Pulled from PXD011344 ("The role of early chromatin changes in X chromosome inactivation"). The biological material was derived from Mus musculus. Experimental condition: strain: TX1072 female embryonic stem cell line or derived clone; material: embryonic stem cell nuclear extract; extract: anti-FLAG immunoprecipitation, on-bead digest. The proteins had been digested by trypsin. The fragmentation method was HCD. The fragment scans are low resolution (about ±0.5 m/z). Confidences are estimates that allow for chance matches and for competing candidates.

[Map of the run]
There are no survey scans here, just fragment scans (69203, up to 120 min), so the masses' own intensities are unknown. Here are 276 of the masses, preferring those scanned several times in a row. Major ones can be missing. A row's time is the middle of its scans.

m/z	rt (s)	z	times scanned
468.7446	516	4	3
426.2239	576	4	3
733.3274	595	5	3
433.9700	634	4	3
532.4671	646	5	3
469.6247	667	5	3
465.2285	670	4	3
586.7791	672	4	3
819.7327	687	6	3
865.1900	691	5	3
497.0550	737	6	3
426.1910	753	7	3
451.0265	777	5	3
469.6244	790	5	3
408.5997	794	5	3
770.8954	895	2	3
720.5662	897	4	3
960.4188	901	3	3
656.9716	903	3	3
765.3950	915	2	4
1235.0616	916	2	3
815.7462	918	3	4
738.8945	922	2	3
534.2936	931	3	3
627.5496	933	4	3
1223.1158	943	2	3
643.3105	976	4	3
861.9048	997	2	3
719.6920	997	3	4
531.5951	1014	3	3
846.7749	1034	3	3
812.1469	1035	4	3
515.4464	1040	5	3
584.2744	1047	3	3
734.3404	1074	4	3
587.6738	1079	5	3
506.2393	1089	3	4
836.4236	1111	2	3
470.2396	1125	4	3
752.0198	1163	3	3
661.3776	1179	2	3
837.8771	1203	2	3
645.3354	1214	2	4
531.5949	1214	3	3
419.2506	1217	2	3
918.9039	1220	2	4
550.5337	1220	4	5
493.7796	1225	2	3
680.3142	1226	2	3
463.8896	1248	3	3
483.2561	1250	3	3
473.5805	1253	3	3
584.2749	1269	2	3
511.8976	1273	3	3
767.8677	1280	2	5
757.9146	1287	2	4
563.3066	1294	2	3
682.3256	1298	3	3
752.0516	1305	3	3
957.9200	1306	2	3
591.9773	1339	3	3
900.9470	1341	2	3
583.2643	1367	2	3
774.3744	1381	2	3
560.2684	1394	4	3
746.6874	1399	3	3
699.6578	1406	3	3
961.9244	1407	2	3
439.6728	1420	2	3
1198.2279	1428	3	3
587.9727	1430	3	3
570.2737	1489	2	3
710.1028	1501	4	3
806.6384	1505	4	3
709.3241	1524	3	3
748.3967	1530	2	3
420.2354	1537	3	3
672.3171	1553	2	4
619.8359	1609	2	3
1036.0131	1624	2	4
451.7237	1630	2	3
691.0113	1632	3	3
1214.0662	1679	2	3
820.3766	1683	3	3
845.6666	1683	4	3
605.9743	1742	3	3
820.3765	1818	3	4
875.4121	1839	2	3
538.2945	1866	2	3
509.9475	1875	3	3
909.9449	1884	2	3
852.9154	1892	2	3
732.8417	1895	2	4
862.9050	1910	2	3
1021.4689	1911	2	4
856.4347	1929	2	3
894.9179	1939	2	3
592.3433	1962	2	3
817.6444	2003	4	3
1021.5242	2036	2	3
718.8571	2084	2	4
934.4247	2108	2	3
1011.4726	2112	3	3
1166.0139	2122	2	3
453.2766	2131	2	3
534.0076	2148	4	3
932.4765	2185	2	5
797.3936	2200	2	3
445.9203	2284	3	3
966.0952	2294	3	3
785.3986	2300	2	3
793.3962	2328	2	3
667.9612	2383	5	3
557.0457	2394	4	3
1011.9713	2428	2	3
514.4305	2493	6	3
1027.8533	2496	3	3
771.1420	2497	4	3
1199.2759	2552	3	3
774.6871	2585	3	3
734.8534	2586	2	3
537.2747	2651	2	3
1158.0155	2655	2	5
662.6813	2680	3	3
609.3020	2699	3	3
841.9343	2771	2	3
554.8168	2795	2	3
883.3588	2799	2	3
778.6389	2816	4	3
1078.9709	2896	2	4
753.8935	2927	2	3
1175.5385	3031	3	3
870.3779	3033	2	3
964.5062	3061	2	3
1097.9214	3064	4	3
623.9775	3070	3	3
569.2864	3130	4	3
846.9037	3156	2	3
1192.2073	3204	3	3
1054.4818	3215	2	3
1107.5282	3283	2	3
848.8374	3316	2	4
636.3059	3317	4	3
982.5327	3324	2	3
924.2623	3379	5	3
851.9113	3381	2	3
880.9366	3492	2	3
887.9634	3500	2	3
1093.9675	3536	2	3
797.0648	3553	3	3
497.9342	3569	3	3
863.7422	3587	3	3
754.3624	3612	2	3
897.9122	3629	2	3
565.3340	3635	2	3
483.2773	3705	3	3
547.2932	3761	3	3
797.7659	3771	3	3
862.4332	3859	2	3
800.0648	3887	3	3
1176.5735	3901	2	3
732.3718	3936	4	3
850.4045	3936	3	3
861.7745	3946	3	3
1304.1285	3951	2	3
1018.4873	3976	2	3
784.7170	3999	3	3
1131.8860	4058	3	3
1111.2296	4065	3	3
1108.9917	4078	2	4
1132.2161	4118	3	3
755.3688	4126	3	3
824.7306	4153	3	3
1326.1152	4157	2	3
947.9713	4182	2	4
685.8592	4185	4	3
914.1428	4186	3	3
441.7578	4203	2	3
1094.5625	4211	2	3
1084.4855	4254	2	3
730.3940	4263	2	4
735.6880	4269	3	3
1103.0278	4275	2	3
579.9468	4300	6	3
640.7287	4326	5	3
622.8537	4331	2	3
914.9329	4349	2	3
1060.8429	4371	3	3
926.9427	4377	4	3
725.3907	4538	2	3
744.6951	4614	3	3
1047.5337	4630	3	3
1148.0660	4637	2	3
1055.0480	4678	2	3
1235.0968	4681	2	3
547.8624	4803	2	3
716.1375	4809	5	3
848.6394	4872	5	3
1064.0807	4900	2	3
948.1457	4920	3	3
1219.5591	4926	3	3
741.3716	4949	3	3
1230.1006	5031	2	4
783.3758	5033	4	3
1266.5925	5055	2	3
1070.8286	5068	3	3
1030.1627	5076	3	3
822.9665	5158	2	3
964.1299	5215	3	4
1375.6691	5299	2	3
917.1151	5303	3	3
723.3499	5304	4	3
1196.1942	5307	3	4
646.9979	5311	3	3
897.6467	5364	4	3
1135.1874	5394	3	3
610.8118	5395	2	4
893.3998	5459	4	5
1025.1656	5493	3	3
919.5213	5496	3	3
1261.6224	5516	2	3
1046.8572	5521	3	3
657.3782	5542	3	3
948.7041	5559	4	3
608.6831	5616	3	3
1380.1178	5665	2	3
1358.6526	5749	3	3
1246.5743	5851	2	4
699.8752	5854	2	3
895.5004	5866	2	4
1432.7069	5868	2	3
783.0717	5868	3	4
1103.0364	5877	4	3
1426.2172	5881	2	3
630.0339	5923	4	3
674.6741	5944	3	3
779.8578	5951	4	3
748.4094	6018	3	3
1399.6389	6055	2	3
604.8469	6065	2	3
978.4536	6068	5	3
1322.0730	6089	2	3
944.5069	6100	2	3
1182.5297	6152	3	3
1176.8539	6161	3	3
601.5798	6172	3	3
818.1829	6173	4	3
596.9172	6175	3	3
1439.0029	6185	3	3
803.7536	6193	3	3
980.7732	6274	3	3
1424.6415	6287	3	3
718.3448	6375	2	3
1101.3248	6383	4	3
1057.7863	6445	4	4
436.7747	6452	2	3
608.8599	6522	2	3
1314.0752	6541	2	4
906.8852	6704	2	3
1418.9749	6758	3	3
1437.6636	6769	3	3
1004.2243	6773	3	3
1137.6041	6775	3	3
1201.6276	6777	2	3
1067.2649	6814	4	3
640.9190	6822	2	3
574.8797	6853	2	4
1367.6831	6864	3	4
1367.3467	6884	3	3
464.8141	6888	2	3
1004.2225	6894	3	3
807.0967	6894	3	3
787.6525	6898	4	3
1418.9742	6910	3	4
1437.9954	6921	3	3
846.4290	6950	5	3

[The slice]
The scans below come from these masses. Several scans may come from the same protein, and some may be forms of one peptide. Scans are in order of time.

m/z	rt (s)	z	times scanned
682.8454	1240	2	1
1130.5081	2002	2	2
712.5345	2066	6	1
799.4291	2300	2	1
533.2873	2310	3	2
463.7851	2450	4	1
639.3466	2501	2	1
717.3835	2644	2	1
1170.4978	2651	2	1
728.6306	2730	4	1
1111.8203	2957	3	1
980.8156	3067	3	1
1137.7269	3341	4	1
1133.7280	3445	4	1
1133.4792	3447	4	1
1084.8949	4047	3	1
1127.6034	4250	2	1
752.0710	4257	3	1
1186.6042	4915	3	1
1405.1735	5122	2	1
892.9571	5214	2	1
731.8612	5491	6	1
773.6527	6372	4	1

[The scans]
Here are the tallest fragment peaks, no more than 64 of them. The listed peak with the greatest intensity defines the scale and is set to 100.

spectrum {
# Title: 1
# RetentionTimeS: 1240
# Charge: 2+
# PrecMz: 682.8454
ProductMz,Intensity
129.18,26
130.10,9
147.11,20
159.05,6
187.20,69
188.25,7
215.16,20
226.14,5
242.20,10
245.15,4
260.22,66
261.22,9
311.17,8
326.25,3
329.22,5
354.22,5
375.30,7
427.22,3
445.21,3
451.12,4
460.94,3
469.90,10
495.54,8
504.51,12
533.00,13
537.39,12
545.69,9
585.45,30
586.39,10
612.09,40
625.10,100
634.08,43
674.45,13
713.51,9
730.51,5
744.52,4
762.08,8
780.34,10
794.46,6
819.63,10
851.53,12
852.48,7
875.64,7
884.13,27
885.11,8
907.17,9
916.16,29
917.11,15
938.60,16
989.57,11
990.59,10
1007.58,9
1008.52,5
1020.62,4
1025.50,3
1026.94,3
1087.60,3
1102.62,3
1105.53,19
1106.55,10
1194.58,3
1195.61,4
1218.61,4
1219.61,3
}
First choice: AST(ph)SPQKPLDLK (prob. 70%) / AS(ph)TSPQKPLDLK (prob. 20%) / ASTS(ph)PQKPLDLK (prob. 5%)
The peaks do not settle the modification site.
Fragment assignments for the leading candidate: y2 (260.22), parent-H3PO4^2 (634.08), y5 (585.45), y1-H2O (129.18), y1 (147.11), b10 (1105.53), y8 (938.60), b10-H3PO4^2 or y9-H2O^2 (504.51), b10 M+1 (1106.55), y5 M+1 (586.39), b3-H3PO4 or y2-H2O (242.20), y8^2 (469.90), b7 (780.34), b10-H3PO4 or y9-H2O (1007.58), y6 (713.51), y3 (375.30), b2 (159.05), b4-H3PO4 (329.22), b11 (1218.61), y11-H3PO4 (1195.61), b11 M+1 (1219.61), b4 (427.22), y8-H2O^2 (460.94), y9 (1025.50), b10-H2O (1087.60)

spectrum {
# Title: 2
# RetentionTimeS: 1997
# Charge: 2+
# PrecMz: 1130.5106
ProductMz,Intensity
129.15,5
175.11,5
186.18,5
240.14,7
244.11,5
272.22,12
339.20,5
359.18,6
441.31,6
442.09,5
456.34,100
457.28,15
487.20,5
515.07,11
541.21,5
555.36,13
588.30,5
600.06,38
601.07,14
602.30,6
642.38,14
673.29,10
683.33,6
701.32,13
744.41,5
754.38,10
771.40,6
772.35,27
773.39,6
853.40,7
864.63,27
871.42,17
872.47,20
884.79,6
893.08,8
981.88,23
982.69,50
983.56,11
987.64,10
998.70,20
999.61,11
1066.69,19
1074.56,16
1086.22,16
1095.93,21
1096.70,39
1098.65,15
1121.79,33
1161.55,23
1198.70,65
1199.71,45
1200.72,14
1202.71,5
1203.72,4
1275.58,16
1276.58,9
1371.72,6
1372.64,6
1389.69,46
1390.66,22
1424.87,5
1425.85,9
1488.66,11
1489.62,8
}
First choice: VGECSGPAAVNNSSDTESVPSPR (prob. 99%)
Fragment assignments: y4 (456.34), y13 (1389.69), parent-H2O^2 (1121.79), y17^2 (864.63), b9 (772.35), y11 (1161.55), y13 M+1 (1390.66), y8 (872.47), b10 (871.42), y10 (1074.56), y12 (1275.58), y4 M+1 (457.28), y6 (642.38), y5 (555.36), b8 (701.32), y2 (272.22), b6-H2O (515.07), y14 (1488.66), y9 (987.64), b9-H2O or y7-NH3 (754.38), a8 (673.29), y12 M+1 (1276.58), y18^2 (893.08), b16 (1489.62), b10-H2O (853.40), y3 (359.18), y7 (771.40), b9 M+1 (773.39), b8-H2O (683.33), y13-NH3 (1372.64), y13-H2O (1371.72), a2 (129.15), a9 (744.41), y1 (175.11)

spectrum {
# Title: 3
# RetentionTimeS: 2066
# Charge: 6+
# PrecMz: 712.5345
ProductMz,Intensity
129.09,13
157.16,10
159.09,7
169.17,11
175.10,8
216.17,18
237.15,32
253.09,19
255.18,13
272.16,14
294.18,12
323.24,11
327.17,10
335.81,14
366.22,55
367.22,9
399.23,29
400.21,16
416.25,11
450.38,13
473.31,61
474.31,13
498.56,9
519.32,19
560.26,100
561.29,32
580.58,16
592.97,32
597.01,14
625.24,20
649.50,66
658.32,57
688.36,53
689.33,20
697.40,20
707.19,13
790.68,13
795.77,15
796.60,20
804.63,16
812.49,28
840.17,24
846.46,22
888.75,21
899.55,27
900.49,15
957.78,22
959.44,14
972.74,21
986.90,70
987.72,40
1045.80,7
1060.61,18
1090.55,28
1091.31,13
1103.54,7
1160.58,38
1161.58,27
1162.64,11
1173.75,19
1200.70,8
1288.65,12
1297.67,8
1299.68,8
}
First choice: VHEPPREDTVPPKPVPPVPPPTQHLQPEGDVSQQSGGSPR (prob. 90%)
Fragment assignments: y6 or b5 (560.26), b18^2 (986.90), y5 (473.31), b3 (366.22), y7 (688.36), b10 (1160.58), b2 (237.15), y4-NH3 (399.23), b30^3 (1090.55), b10 M+1 (1161.58), b15^2 (840.17), b26^3 (957.78), b16^2 (888.75), y7 M+1 (689.33), b22-H2O^2 (1173.75), y2 (272.16), y2-NH3 (255.18), b14^2 (790.68), y5 M+1 (474.31), y4 (416.25), y1-H2O (157.16), b3 M+1 (367.22), y1 (175.10)

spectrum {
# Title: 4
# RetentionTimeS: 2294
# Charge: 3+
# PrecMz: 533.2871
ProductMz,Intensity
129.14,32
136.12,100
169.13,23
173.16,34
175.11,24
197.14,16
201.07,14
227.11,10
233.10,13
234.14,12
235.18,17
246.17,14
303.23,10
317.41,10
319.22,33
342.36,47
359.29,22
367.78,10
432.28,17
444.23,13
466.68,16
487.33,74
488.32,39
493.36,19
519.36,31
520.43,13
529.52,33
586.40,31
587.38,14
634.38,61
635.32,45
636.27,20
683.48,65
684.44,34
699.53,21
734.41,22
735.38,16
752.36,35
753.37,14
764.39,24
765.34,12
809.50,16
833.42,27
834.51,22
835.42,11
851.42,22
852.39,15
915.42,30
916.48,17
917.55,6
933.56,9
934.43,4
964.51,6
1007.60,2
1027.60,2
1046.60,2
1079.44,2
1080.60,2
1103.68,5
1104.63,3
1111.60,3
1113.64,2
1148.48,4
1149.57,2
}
First choice: YPPHGISYPVQIAR (prob. 99%)
Fragment assignments: Y immonium (136.12), y4 (487.33), y6 (683.48), y6^2 (342.36), b7 (752.36), y6 M+1 (684.44), y5 (586.40), b8 (915.42), y1 (175.11), y3 (359.29), b7-H2O (734.41), b8 M+1 (916.48), y2 (246.17), b7 M+1 (753.37), y5 M+1 (587.38), a2 (233.10), b7-H2O^2 (367.78), y8 (933.56), y10 (1103.68), y8 M+1 (934.43), y10 M+1 (1104.63), b10 (1111.60), y9 (1046.60)

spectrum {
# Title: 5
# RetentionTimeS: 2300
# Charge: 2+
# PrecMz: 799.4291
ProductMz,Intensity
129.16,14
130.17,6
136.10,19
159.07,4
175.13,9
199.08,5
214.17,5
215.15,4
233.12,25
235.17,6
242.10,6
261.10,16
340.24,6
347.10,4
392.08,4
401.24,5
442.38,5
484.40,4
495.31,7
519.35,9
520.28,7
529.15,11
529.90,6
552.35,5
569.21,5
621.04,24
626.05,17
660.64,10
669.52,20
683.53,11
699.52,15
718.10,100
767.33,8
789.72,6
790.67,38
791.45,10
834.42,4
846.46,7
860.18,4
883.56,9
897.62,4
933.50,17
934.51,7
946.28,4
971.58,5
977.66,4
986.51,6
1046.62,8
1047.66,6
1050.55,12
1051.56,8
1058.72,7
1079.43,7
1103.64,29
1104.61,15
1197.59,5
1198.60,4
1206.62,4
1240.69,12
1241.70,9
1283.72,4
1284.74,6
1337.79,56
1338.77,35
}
The same neutral mass as scan 4, in a different charge state and at about the same time. Recurring here: that scan's y1, y6, y8, y9 and y10.
First choice: YPPHGISYPVQIAR (prob. 99%)
Fragment assignments: y13^2 (718.10), y12 (1337.79), parent-H2O^2 (790.67), y12 M+1 (1338.77), y10 (1103.64), a2 (233.12), y11^2 (621.04), y12^2 (669.52), y8 (933.50), b2 (261.10), y10 M+1 (1104.61), y11 (1240.69), y6 (683.53), y11 M+1 (1241.70), y1 (175.13), y9 (1046.62), y8 M+1 (934.51), y7 (846.46), b4 (495.31), y9 M+1 (1047.66), b3-H2O (340.24)

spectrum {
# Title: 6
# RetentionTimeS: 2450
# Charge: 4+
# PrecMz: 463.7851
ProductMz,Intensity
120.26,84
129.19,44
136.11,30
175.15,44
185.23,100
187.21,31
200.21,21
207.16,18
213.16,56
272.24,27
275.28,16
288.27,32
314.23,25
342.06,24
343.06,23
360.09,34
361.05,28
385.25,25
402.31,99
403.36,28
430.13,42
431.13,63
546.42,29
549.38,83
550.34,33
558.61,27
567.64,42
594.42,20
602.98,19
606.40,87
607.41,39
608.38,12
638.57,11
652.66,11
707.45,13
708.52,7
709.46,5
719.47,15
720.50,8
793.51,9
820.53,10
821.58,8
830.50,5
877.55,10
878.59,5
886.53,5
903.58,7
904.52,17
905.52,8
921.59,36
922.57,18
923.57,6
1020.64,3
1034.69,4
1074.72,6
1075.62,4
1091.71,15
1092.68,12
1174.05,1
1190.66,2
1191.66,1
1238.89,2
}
First choice: IVTLKKPPGAQLGFNIR (prob. 99%)
Fragment assignments: a2 (185.23), y3 (402.31), y5 (606.40), F immonium (120.26), y4 (549.38), b2 (213.16), y1 (175.15), b11^2 (567.64), y5 M+1 (607.41), y4 M+1 (550.34), y2 (288.27), y3 M+1 (403.36), b11-H2O^2 (558.61), y3-NH3 (385.25), b3 (314.23), y4^2 (275.28), y6 (719.47), b13^2 (652.66), y15^2 (820.53), b8 (877.55), y6 M+1 (720.50), b8 M+1 (878.59)

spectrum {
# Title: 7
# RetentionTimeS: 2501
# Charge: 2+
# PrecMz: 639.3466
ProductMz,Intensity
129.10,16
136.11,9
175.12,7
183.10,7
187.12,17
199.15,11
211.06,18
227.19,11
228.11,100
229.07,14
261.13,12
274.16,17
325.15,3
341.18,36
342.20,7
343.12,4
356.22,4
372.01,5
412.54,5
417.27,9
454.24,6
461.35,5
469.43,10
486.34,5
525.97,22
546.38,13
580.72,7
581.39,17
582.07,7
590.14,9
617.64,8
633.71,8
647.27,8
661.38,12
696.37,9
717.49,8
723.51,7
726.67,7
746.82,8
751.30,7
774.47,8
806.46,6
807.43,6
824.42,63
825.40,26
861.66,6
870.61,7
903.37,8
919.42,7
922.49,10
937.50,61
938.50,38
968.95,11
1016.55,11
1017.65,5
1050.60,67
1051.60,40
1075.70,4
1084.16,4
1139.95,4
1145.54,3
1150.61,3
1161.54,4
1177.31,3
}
First choice: VQIIYDENRK (prob. 99%)
Fragment assignments: b2 (228.11), y8 (1050.60), y6 (824.42), y7 (937.50), y8 M+1 (1051.60), y7 M+1 (938.50), b3 (341.18), y6 M+1 (825.40), y8^2 (525.97), b2-NH3 (211.06), y1-H2O (129.10), y4 (546.38), y5 (661.38), y7^2 (469.43), Y immonium (136.11), y3 (417.27), y9^2 (590.14), y7-H2O (919.42), b4 (454.24), y6-H2O (806.46), y9-NH3 (1161.54)

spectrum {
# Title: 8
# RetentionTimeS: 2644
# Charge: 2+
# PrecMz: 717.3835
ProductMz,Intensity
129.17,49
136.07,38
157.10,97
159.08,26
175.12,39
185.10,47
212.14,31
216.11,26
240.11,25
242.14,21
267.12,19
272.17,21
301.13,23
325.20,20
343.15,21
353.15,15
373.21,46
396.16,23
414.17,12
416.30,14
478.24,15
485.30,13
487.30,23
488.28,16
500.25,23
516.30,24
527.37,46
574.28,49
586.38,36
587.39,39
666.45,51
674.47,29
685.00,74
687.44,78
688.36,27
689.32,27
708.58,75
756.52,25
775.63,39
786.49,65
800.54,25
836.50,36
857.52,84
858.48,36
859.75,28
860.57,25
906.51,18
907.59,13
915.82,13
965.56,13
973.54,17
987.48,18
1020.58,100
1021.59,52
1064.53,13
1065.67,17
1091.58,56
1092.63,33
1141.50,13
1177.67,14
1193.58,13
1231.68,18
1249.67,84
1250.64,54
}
First choice: AIGTAYAVLSNPEK (prob. 99%)
Fragment assignments: y9 (1020.58), a2 (157.10), y8 (857.52), y12 (1249.67), y6 (687.44), parent-H2O^2 (708.58), y7 (786.49), y10 (1091.58), y12 M+1 (1250.64), y9 M+1 (1021.59), y5 (574.28), y1-H2O (129.17), b2 (185.10), y3 (373.21), Y immonium (136.07), y8 M+1 (858.48), y10 M+1 (1092.63), y6 M+1 (688.36), b5-H2O (396.16), y4 (487.30), b4 (343.15), b3 (242.14), b4-H2O (325.20), y12-H2O (1231.68), b5 (414.17)

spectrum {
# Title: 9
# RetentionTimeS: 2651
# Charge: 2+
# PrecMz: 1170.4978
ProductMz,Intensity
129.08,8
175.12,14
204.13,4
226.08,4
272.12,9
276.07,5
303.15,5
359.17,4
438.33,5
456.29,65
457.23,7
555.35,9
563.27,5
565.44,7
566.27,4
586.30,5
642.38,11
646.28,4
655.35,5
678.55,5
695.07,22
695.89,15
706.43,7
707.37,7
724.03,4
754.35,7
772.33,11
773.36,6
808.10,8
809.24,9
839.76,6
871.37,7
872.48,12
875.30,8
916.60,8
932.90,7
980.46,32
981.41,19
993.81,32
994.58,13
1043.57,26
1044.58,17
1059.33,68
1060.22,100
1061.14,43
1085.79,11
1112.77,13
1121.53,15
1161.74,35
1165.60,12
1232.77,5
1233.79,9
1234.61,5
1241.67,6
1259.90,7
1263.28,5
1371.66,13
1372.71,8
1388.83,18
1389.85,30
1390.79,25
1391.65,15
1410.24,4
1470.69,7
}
Against scan 2, the neutral mass is about 79.97 Da heavier. The peaks in common include that scan's b10, y1, y2, y3, y4, y5, y6 and y8. Shifted by that mass, divided by the ion's charge: scan 2's y11 to 1241.67, y18^2 to 932.90.
First choice: VGECSGPAAVNNSS(ph)DTESVPSPR (prob. 50%) / VGECSGPAAVNNS(ph)SDTESVPSPR (prob. 40%)
The peaks do not settle the modification site.
Fragment assignments for the leading candidate: y4 (456.29), parent-H2O^2 (1161.74), y21-H3PO4^2 (1043.57), y1 (175.12), y13-H3PO4 (1371.66), y8 (872.48), y6 (642.38), b9 (772.33), y2 (272.12), y5 (555.35), y13-H3PO4 M+1 (1372.71), a2 (129.08), b10 (871.37), y18^2 (932.90), y14-H3PO4 (1470.69), y4 M+1 (457.23), b9 M+1 (773.36), y11 (1241.67), y12^2 (678.55), y4-H2O (438.33), y3 (359.17)

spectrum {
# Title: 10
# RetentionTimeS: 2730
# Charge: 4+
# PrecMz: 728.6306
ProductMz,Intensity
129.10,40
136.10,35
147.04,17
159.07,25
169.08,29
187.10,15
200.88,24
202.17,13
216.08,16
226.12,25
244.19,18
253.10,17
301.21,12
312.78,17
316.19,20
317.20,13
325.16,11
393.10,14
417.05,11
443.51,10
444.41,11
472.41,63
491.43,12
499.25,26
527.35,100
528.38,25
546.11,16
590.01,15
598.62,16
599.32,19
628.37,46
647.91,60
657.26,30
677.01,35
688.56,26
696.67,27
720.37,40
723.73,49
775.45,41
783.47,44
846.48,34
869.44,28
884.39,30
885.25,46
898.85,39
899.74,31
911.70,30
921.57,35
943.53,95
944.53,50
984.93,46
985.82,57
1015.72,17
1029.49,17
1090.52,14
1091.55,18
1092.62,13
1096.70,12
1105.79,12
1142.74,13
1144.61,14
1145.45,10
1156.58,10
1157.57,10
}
First choice: SRSPVPPAEKEAEKPAFFPAFPTEGPK (prob. 99%)
Fragment assignments: b5 (527.35), y9 (943.53), y9^2 (472.41), y9 M+1 (944.53), y6 (628.37), b18^2 (984.93), y7 (775.45), y1-H2O (129.10), b9 (921.57), y8 (846.48), b17^2 (911.70), b18^3 (657.26), b5 M+1 (528.38), b2-H2O or y2-H2O (226.12), y2 or b2 (244.19), y1 (147.04), b6^2 (312.78), b11^2 (590.01), y10 (1090.52), y21^2 (1144.61), b21^2 (1142.74), y3 (301.21)

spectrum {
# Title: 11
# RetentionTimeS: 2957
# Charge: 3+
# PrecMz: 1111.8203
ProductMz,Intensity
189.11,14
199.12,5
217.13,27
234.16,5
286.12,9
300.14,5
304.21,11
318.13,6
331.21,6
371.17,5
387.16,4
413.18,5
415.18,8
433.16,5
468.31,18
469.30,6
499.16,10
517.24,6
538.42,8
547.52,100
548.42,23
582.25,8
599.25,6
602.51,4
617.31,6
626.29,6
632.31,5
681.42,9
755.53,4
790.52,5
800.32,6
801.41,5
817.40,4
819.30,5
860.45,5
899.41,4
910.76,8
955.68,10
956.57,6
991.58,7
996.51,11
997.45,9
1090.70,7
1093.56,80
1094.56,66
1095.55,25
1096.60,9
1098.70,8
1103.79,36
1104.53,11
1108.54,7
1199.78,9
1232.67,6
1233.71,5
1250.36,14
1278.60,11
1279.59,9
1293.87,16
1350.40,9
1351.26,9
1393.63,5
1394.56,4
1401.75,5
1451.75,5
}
First choice: SESETTNSTAMTAISDSNLDGQPPCDVNPHSK (prob. 90%)
Fragment assignments: y10^2 (547.52), y10 (1093.56), y10 M+1 (1094.56), b2 (217.13), y4 (468.31), a2 (189.11), y12 (1278.60), b3 (304.21), y9 (996.51), y18^2 (955.68), y12 M+1 (1279.59), y6 (681.42), b3-H2O (286.12), y26^2 (1350.40), y9 M+1 (997.45), b4-H2O (415.18), y5 (582.25), b6-H2O (617.31), y4 M+1 (469.30), b2-H2O (199.12), y3 (371.17), y2 (234.16), b4 (433.16), y13 (1393.63), b8-NH3 (819.30), y8 (899.41), y13 M+1 (1394.56)

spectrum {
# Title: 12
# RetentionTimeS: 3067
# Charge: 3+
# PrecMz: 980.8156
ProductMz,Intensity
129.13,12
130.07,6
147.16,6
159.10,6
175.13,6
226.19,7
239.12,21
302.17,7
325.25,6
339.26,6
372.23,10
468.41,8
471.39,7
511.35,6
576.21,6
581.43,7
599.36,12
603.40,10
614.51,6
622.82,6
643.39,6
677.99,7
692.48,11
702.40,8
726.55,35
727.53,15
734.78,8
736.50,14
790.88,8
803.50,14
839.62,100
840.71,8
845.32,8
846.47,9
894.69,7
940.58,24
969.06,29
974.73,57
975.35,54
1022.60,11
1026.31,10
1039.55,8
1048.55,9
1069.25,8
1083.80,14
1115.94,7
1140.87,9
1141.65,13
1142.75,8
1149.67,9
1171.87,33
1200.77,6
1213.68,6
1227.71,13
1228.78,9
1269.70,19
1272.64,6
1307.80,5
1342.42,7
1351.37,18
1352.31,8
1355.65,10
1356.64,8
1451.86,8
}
First choice: HTSSTEMAVGNENILQSTVHTVSLNNR selected as M+1 (prob. 95%)
Fragment assignments: y15-H2O^2 (839.62), parent-H2O^3 (974.73), y8 (940.58), b2 (239.12), y25^2 (1351.37), y20^2 (1083.80), y7 (803.50), b14^2 (736.50), y11 (1227.71), y9-NH3 (1022.60), y12 (1355.65), y5 (603.40), b24^3 (846.47), y11 M+1 (1228.78), y9 (1039.55), b20^2 (1069.25), y13^2 (734.78), b8 (845.32), y12 M+1 (1356.64), y6 (702.40), y25-H2O^2 (1342.42), y5^2 (302.17), b6 (643.39), y1 (175.13), y11^2 (614.51), b12^2 (622.82), y22^2 (1213.68), y24^2 (1307.80)

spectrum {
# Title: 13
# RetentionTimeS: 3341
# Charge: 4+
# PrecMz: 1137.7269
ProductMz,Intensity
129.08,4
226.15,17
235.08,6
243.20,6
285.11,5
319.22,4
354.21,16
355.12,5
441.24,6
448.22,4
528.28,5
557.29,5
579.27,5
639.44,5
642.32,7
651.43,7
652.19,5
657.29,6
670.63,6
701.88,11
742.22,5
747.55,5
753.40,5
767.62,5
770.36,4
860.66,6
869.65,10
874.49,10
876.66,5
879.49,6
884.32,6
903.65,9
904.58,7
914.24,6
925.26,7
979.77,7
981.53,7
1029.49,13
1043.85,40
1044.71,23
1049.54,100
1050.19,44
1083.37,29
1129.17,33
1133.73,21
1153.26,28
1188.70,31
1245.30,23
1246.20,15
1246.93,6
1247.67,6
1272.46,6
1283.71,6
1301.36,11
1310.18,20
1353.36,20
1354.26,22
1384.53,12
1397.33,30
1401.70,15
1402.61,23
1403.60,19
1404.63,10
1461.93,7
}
First choice: SM(ox)ANEANHEETATPQQSSELASMEMN(deam)ESSRWTEEEMETAK (prob. 45%) / SM(ox)ANEANHEETATPQQSSELASMEMNESSRWTEEEMETAK selected as M+1 (prob. 25%)
The extra dalton could be deamidation or an isotope peak.
Fragment assignments for the leading candidate: y27^3 (1049.54), y9-NH3 (1050.19), b10 (1129.17), y20^2 (1188.70), y24^2 (1397.33), y28^3 (1083.37), y19^2 (1153.26), y21^2 (1245.30), b13 (1402.61), y22^2 (1310.18), y23^2 (1353.36), b13 M+1 (1403.60), b13-H2O (1384.53), b13^2 (701.88), b12 (1301.36), b12^2 (651.43), y16^2 (979.77), y15^2 (914.24), b2 (235.08), y5 (579.27), y4 (448.22), y1-H2O (129.08), y3 (319.22)

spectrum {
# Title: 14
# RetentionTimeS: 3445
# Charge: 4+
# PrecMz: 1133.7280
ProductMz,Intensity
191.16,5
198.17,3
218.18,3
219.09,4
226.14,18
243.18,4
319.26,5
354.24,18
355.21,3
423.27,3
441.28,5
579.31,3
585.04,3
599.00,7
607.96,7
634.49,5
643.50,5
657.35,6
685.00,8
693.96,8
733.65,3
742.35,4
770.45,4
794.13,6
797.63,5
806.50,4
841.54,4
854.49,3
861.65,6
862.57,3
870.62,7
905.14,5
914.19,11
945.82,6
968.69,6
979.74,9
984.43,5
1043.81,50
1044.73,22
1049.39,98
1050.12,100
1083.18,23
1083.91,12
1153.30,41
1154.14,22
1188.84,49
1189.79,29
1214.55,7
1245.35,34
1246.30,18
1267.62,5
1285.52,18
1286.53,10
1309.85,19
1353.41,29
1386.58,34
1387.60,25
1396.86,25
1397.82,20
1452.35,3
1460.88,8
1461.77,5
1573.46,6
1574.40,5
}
First choice: SMANEANHEETATPQQSSELASMEMN(deam)ESSRWTEEEMETAK (prob. 45%) / SMANEANHEETATPQQSSELASMEMNESSRWTEEEMETAK selected as M+1 (prob. 30%)
The extra dalton could be deamidation or an isotope peak.
Fragment assignments for the leading candidate: y27^3 or y9-H2O (1049.39), y20^2 (1188.84), y19^2 (1153.30), y21^2 (1245.35), b13 (1386.58), b25^2 or y23^2 (1353.41), y24^2 (1396.86), b13 M+1 (1387.60), y28^3 (1083.18), y22^2 (1309.85), b12 (1285.52), b17^2 or y15^2 (914.19), b12 M+1 (1286.53), y16^2 (979.74), b13-H2O^2 (685.00), b13^2 (693.96), b16^2 (870.62), b11 (1214.55), b11^2 (607.96), b9 (984.43), b12-H2O (1267.62), y3 (319.26), b12^2 (643.50), a2 (191.16), b2 (219.09), b15^2 (806.50), b14^2 (742.35), y2 (218.18), y5 (579.31)

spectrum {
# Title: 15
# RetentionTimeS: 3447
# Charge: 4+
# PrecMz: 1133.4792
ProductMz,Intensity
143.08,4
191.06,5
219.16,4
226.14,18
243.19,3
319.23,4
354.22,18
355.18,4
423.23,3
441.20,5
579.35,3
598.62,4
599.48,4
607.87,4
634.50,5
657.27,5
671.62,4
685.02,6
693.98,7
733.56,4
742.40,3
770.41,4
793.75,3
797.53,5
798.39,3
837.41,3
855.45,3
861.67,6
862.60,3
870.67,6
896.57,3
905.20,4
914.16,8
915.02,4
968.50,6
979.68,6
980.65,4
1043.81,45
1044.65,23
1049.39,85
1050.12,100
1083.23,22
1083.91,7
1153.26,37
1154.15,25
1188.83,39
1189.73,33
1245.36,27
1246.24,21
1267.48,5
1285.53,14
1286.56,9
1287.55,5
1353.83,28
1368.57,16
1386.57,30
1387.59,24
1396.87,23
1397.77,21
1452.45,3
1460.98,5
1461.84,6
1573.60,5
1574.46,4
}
First choice: SMANEANHEETATPQQSSELASMEMNESSRWTEEEMETAK (prob. 90%)
Fragment assignments: y27^3 (1049.39), y20^2 (1188.83), y19^2 (1153.26), b13 (1386.57), y21^2 (1245.36), b13 M+1 (1387.59), y24^2 (1396.87), y28^3 (1083.23), b13-H2O (1368.57), b12 (1285.53), b12 M+1 (1286.56), b13^2 (693.98), b16^2 (870.67), a2 (191.06), b12-H2O (1267.48), b2 (219.16), b11^2 (607.87), y3 (319.23), b8 (855.45), y5 (579.35), b14^2 (742.40)

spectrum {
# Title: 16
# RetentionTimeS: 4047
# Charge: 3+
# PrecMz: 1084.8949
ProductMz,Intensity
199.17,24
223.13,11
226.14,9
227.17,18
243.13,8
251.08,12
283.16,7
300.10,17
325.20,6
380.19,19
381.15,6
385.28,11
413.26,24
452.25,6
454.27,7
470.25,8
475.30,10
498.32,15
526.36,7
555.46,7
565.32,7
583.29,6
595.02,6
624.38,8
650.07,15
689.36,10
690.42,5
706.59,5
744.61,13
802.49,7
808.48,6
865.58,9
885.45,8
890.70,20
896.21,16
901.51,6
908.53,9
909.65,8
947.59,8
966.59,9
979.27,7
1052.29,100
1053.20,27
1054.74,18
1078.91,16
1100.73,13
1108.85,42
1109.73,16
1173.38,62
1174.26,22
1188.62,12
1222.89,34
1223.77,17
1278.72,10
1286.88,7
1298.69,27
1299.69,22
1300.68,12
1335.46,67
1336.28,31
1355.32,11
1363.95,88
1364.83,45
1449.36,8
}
First choice: ILEGLGPQVELPLYNQPSDTRQYHENIK selected as M+1 (prob. 45%) / ILEGLGPQVELPLYN(deam)QPSDTRQYHENIK (prob. 15%) / ILEGLGPQVELPLYNQ(deam)PSDTRQYHENIK (prob. 15%) / ILEGLGPQ(deam)VELPLYNQPSDTRQYHENIK (prob. 10%)
Fragment assignments for the leading candidate: y17^2 (1052.29), y23^2 (1363.95), y22^2 (1335.46), y19^2 (1173.38), y18^2 (1108.85), y20^2 (1222.89), a2 (199.17), b4 (413.26), y22^3 (890.70), b2 (227.17), parent-H2O^3 (1078.91), a5 (498.32), y12^2 (744.61), y9 (1188.62), a4 (385.28), y14^2 (865.58), y2-NH3 (243.13), y21^2 (1286.88), b9^2 (454.27), b6-H2O (565.32), b5 (526.36), b6 (583.29), b8 (808.48), y9^2 (595.02)

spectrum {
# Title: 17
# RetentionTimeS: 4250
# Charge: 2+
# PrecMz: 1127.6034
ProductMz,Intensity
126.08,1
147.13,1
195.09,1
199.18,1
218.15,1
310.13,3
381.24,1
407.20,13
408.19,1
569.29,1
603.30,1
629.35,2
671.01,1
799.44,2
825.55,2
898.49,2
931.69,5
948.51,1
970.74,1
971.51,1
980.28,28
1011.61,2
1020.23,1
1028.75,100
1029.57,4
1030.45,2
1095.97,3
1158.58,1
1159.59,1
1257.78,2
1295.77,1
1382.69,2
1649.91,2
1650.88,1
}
First choice: VVPPPDPVASGNIIVTETSYAK (prob. 99%)
Fragment assignments: y20^2 (1028.75), y19^2 (980.28), y16^2 (825.55), y16 (1649.91), y7 (799.44), y8 (898.49), y9 (1011.61), y5 (569.29), y3 (381.24), b2 (199.18), y2 (218.15), y1 (147.13), y16 M+1 (1650.88)

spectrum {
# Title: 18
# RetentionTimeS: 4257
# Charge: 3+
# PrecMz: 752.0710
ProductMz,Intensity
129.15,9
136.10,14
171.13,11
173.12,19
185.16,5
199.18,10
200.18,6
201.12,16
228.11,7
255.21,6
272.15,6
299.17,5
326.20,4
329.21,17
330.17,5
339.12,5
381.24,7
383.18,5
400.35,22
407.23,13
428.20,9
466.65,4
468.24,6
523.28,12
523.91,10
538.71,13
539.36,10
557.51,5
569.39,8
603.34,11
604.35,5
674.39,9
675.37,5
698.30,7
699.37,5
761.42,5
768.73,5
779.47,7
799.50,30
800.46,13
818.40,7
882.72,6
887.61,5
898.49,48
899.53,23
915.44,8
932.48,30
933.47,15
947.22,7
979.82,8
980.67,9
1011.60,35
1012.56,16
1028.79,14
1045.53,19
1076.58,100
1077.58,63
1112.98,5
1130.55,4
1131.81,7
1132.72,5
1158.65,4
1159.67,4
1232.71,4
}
Same neutral mass as scan 17, in a different charge state and at about the same time. Shared peaks include that scan's b2, y3, y5, y7, y8, y9, y19^2 and y20^2.
First choice: VVPPPDPVASGNIIVTETSYAK (prob. 99%)
Fragment assignments: y8 (898.49), y9 (1011.60), y7 (799.50), y8 M+1 (899.53), y7^2 (400.35), b21-H2O^2 (1045.53), y9 M+1 (1012.56), y2-NH3 (201.12), Y immonium (136.10), y20^2 (1028.79), y7 M+1 (800.46), a2 (171.13), b2 (199.18), a7 (674.39), y1-H2O (129.15), y19^2 (979.82), y5 (569.39), y3 (381.24), y6 (698.30), y4 (468.24), b12 (1130.55)

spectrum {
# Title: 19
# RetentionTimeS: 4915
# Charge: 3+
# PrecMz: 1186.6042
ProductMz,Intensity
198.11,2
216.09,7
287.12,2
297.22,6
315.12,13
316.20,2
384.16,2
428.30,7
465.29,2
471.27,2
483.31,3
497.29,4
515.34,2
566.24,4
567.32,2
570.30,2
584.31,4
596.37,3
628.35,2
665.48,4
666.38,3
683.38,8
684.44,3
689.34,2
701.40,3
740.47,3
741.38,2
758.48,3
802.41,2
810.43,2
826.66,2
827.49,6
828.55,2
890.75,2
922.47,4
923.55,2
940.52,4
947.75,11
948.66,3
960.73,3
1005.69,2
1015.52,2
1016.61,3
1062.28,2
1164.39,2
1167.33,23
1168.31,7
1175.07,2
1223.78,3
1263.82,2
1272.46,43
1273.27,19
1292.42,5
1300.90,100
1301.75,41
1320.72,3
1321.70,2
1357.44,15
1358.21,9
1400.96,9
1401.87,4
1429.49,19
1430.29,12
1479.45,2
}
First choice: NTVLSSVGSIGPLPNLDLEESDRPNSTITTSSTR (prob. 90%)
Fragment assignments: y24^2 (1300.90), y23^2 (1272.46), y21^2 (1167.33), y27^2 (1429.49), y25^2 (1357.44), b3 (315.12), y17^2 (947.75), y26^2 (1400.96), b7-H2O (683.38), b2 (216.09), b4 (428.30), b3-H2O (297.22), b9-H2O (827.49), b6-H2O (584.31), b10-H2O (940.52), b5-H2O (497.29), y12 (1320.72), b7 (701.40), y22^2 (1223.78), b8 (758.48), y12 M+1 (1321.70), b9-H2O M+1 (828.55), a3 (287.12), b5 (515.34), b11 (1015.52)

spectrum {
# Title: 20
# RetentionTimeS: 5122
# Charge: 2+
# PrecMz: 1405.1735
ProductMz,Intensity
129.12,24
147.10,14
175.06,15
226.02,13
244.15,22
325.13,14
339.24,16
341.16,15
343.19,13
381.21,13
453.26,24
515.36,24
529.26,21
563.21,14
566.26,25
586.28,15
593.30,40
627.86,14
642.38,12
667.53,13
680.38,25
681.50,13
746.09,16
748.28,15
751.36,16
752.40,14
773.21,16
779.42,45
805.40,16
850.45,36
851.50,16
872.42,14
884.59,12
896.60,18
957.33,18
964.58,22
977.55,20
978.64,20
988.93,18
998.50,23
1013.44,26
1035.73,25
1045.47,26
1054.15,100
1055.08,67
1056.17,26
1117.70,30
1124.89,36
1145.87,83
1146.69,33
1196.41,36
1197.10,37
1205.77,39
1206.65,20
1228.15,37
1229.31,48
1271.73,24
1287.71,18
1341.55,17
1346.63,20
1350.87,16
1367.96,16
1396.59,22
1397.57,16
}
First choice: VTDHLNVAYYVADTFSEEYTGSSLK (prob. 90%)
Fragment assignments: b7 (779.42), b8 (850.45), y9 or b9 (1013.44), b5 (566.26), b6 (680.38), b4 (453.26), y1-H2O (129.12), b12 (1346.63), b8 M+1 (851.50), a7 (751.36), y1 (147.10), b6 M+1 (681.50), y8 (884.59)

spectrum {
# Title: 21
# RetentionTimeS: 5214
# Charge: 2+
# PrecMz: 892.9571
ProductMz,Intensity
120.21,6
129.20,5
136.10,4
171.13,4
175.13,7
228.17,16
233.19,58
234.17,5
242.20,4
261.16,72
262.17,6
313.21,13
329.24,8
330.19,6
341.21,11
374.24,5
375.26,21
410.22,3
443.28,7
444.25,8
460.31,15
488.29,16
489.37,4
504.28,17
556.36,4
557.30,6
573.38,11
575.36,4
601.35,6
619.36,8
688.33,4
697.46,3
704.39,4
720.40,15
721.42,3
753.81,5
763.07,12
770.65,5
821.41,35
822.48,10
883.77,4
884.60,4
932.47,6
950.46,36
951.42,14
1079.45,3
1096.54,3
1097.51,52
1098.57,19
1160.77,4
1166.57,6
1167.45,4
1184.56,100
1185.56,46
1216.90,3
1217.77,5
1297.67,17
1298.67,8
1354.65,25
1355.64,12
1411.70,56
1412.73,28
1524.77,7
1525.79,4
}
First choice: LFIGGLSFETTDESLR (prob. 99%)
Fragment assignments: y10 (1184.56), b2 (261.16), a2 (233.19), y13 (1411.70), y9 (1097.51), y10 M+1 (1185.56), y8 (950.46), y7 (821.41), y13 M+1 (1412.73), y12 (1354.65), y3 (375.26), y9 M+1 (1098.57), y11 (1297.67), y4 (504.28), b5 (488.29), a5 (460.31), y6 (720.40), y8 M+1 (951.42), y12 M+1 (1355.64), y14^2 (763.07), a6 (573.38), y7 M+1 (822.48), y5 (619.36), y11 M+1 (1298.67), y1 (175.13), y14 (1524.77), y8-H2O (932.47), F immonium (120.21), b3 (374.24), y14 M+1 (1525.79), b5 M+1 (489.37), b7 (688.33), y6 M+1 (721.42), y9-H2O (1079.45)

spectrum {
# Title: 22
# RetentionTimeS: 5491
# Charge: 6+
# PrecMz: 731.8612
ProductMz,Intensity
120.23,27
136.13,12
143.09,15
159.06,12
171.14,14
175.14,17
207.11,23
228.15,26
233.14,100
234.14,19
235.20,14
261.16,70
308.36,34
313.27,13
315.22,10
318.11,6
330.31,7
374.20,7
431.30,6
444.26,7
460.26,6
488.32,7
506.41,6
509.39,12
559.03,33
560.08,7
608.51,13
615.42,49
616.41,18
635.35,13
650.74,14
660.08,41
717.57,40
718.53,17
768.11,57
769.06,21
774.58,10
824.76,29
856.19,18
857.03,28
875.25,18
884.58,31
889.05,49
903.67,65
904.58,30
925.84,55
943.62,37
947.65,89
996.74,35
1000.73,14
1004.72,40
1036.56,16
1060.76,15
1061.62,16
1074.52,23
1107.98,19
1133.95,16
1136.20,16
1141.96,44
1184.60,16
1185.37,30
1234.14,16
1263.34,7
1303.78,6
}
Relative to scan 21, the neutral mass is about 2601.22 Da heavier. The peaks in common include scan 21's b2, b3, b5 and y1.
First choice: LFIGGLSFETTDESLRSHFEQWGTLTDCVVMRDPNTKR (prob. 99%)
Fragment assignments: a2 (233.14), b2 (261.16), y16^2 (903.67), y13^2 (768.11), y5 (615.42), y29^3 (1141.96), y11^2 (660.08), y12^2 (717.57), y5^2 (308.36), y9^2 (559.03), y14^2 (824.76), F immonium (120.23), y27^3 (1074.52), y28^3 (1107.98), y15^2 or b16-H2O^2 (875.25), y5 M+1 (616.41), y1 (175.14), y30^3 (1184.60), b20^2 (1133.95), y18^2 or b19-H2O^2 (1060.76), y10^2 (608.51), y8^2 (509.39), W immonium (159.06), b3 (374.20), b5 (488.32), b4 (431.30), a5 (460.26)

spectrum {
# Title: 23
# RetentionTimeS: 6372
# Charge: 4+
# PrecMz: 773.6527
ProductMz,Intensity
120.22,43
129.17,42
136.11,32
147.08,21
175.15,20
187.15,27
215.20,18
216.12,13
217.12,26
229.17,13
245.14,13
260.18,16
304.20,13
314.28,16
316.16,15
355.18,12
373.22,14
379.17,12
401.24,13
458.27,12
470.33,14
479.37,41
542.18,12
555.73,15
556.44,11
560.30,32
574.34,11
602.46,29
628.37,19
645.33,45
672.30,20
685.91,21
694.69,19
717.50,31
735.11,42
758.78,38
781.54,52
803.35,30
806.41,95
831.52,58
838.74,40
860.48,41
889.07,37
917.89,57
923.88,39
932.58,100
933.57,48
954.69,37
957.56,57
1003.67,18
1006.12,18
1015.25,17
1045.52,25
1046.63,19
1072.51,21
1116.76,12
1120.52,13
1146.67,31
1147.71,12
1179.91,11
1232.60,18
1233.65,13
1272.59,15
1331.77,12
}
First choice: SSFGPVGLDKMLVDDIGDVTITNDGATILK (prob. 99%)
Fragment assignments: y9 (932.58), y8 (831.52), b15^2 (781.54), y9 M+1 (933.57), F immonium (120.22), y1-H2O (129.17), b9 (860.48), b18^2 (923.88), b11^2 (560.30), y7 (717.50), y11 (1146.67), y6 (602.46), y10 (1045.52), y1 (147.08), b2 (175.15), y10 M+1 (1046.63), b12 (1232.60), b20-H2O^2 (1015.25), y2 (260.18), y3 or b8^2 (373.22), b3-H2O (304.20), b12 M+1 (1233.65), y11 M+1 (1147.71), y21^2 (1116.76), b4 (379.17), b5-H2O (458.27), b13 (1331.77)

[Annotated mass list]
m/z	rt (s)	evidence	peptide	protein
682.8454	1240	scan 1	AST(ph)SPQKPLDLK (site uncertain)	Ncor2
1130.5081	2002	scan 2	VGECSGPAAVNNSSDTESVPSPR	Ncor2
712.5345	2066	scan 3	VHEPPREDTVPPKPVPPVPPPTQHLQPEGDVSQQSGGSPR	Ncor2
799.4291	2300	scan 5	YPPHGISYPVQIAR	Ncor2
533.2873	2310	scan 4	YPPHGISYPVQIAR	Ncor2
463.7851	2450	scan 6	IVTLKKPPGAQLGFNIR	Pdzd11
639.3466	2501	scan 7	VQIIYDENRK	Ncor2 (or a close relative)
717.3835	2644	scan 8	AIGTAYAVLSNPEK	Dnajb12
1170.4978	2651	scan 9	VGECSGPAAVNNSS(ph)DTESVPSPR (site uncertain)	Ncor2
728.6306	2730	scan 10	SRSPVPPAEKEAEKPAFFPAFPTEGPK	Ncor2
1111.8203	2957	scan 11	SESETTNSTAMTAISDSNLDGQPPCDVNPHSK	Lmo7
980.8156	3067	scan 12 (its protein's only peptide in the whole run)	HTSSTEMAVGNENILQSTVHTVSLNNR selected as M+1	Brca1 (rests on one peptide)
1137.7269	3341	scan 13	SM(ox)ANEANHEETATPQQSSELASMEMN(deam)ESSRWTEEEMETAK (only a guess)	Ncor2, if the peptide is right
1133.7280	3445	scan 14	SMANEANHEETATPQQSSELASMEMN(deam)ESSRWTEEEMETAK (only a guess)	Ncor2, if the peptide is right
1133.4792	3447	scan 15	SMANEANHEETATPQQSSELASMEMNESSRWTEEEMETAK	Ncor2
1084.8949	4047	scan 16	ILEGLGPQVELPLYNQPSDTRQYHENIK selected as M+1 (modification uncertain)	Ncor2
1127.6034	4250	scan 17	VVPPPDPVASGNIIVTETSYAK	Dsg2
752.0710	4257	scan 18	VVPPPDPVASGNIIVTETSYAK	Dsg2
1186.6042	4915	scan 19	NTVLSSVGSIGPLPNLDLEESDRPNSTITTSSTR	Dsg2
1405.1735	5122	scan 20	VTDHLNVAYYVADTFSEEYTGSSLK	Dnajb12
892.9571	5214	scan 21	LFIGGLSFETTDESLR	Hnrnpa1
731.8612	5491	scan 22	LFIGGLSFETTDESLRSHFEQWGTLTDCVVMRDPNTKR	Hnrnpa1
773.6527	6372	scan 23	SSFGPVGLDKMLVDDIGDVTITNDGATILK	Tcp1

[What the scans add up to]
- Scans 1, 2, 3, 4, 5, 7, 9, 10, 15 and 16: 8 peptides of Nuclear receptor corepressor 2 (Ncor2, Q9WU42). These scans cover residues 19-32, 227-236, 244-271, 581-620, 730-752, 952-963, 979-1018 and 1021-1047 of its 2472 residues. 1 of the peptides could also come from a close relative. Scans 13 and 14 may belong here too.
- Scans 8 and 20: 2 peptides of DnaJ homolog subfamily B member 12 (Dnajb12, Q9QYI4). These scans cover residues 154-167 and 288-312 of its 376 residues.
- Scans 17, 18 and 19: 2 peptides of Desmoglein-2 (Dsg2, O55111). These scans cover residues 924-945 and 1077-1110 of its 1122 residues.
- Scans 21 and 22: 2 peptides of Heterogeneous nuclear ribonucleoprotein A1 (Hnrnpa1, P49312). These scans cover residues 16-53 of its 320 residues.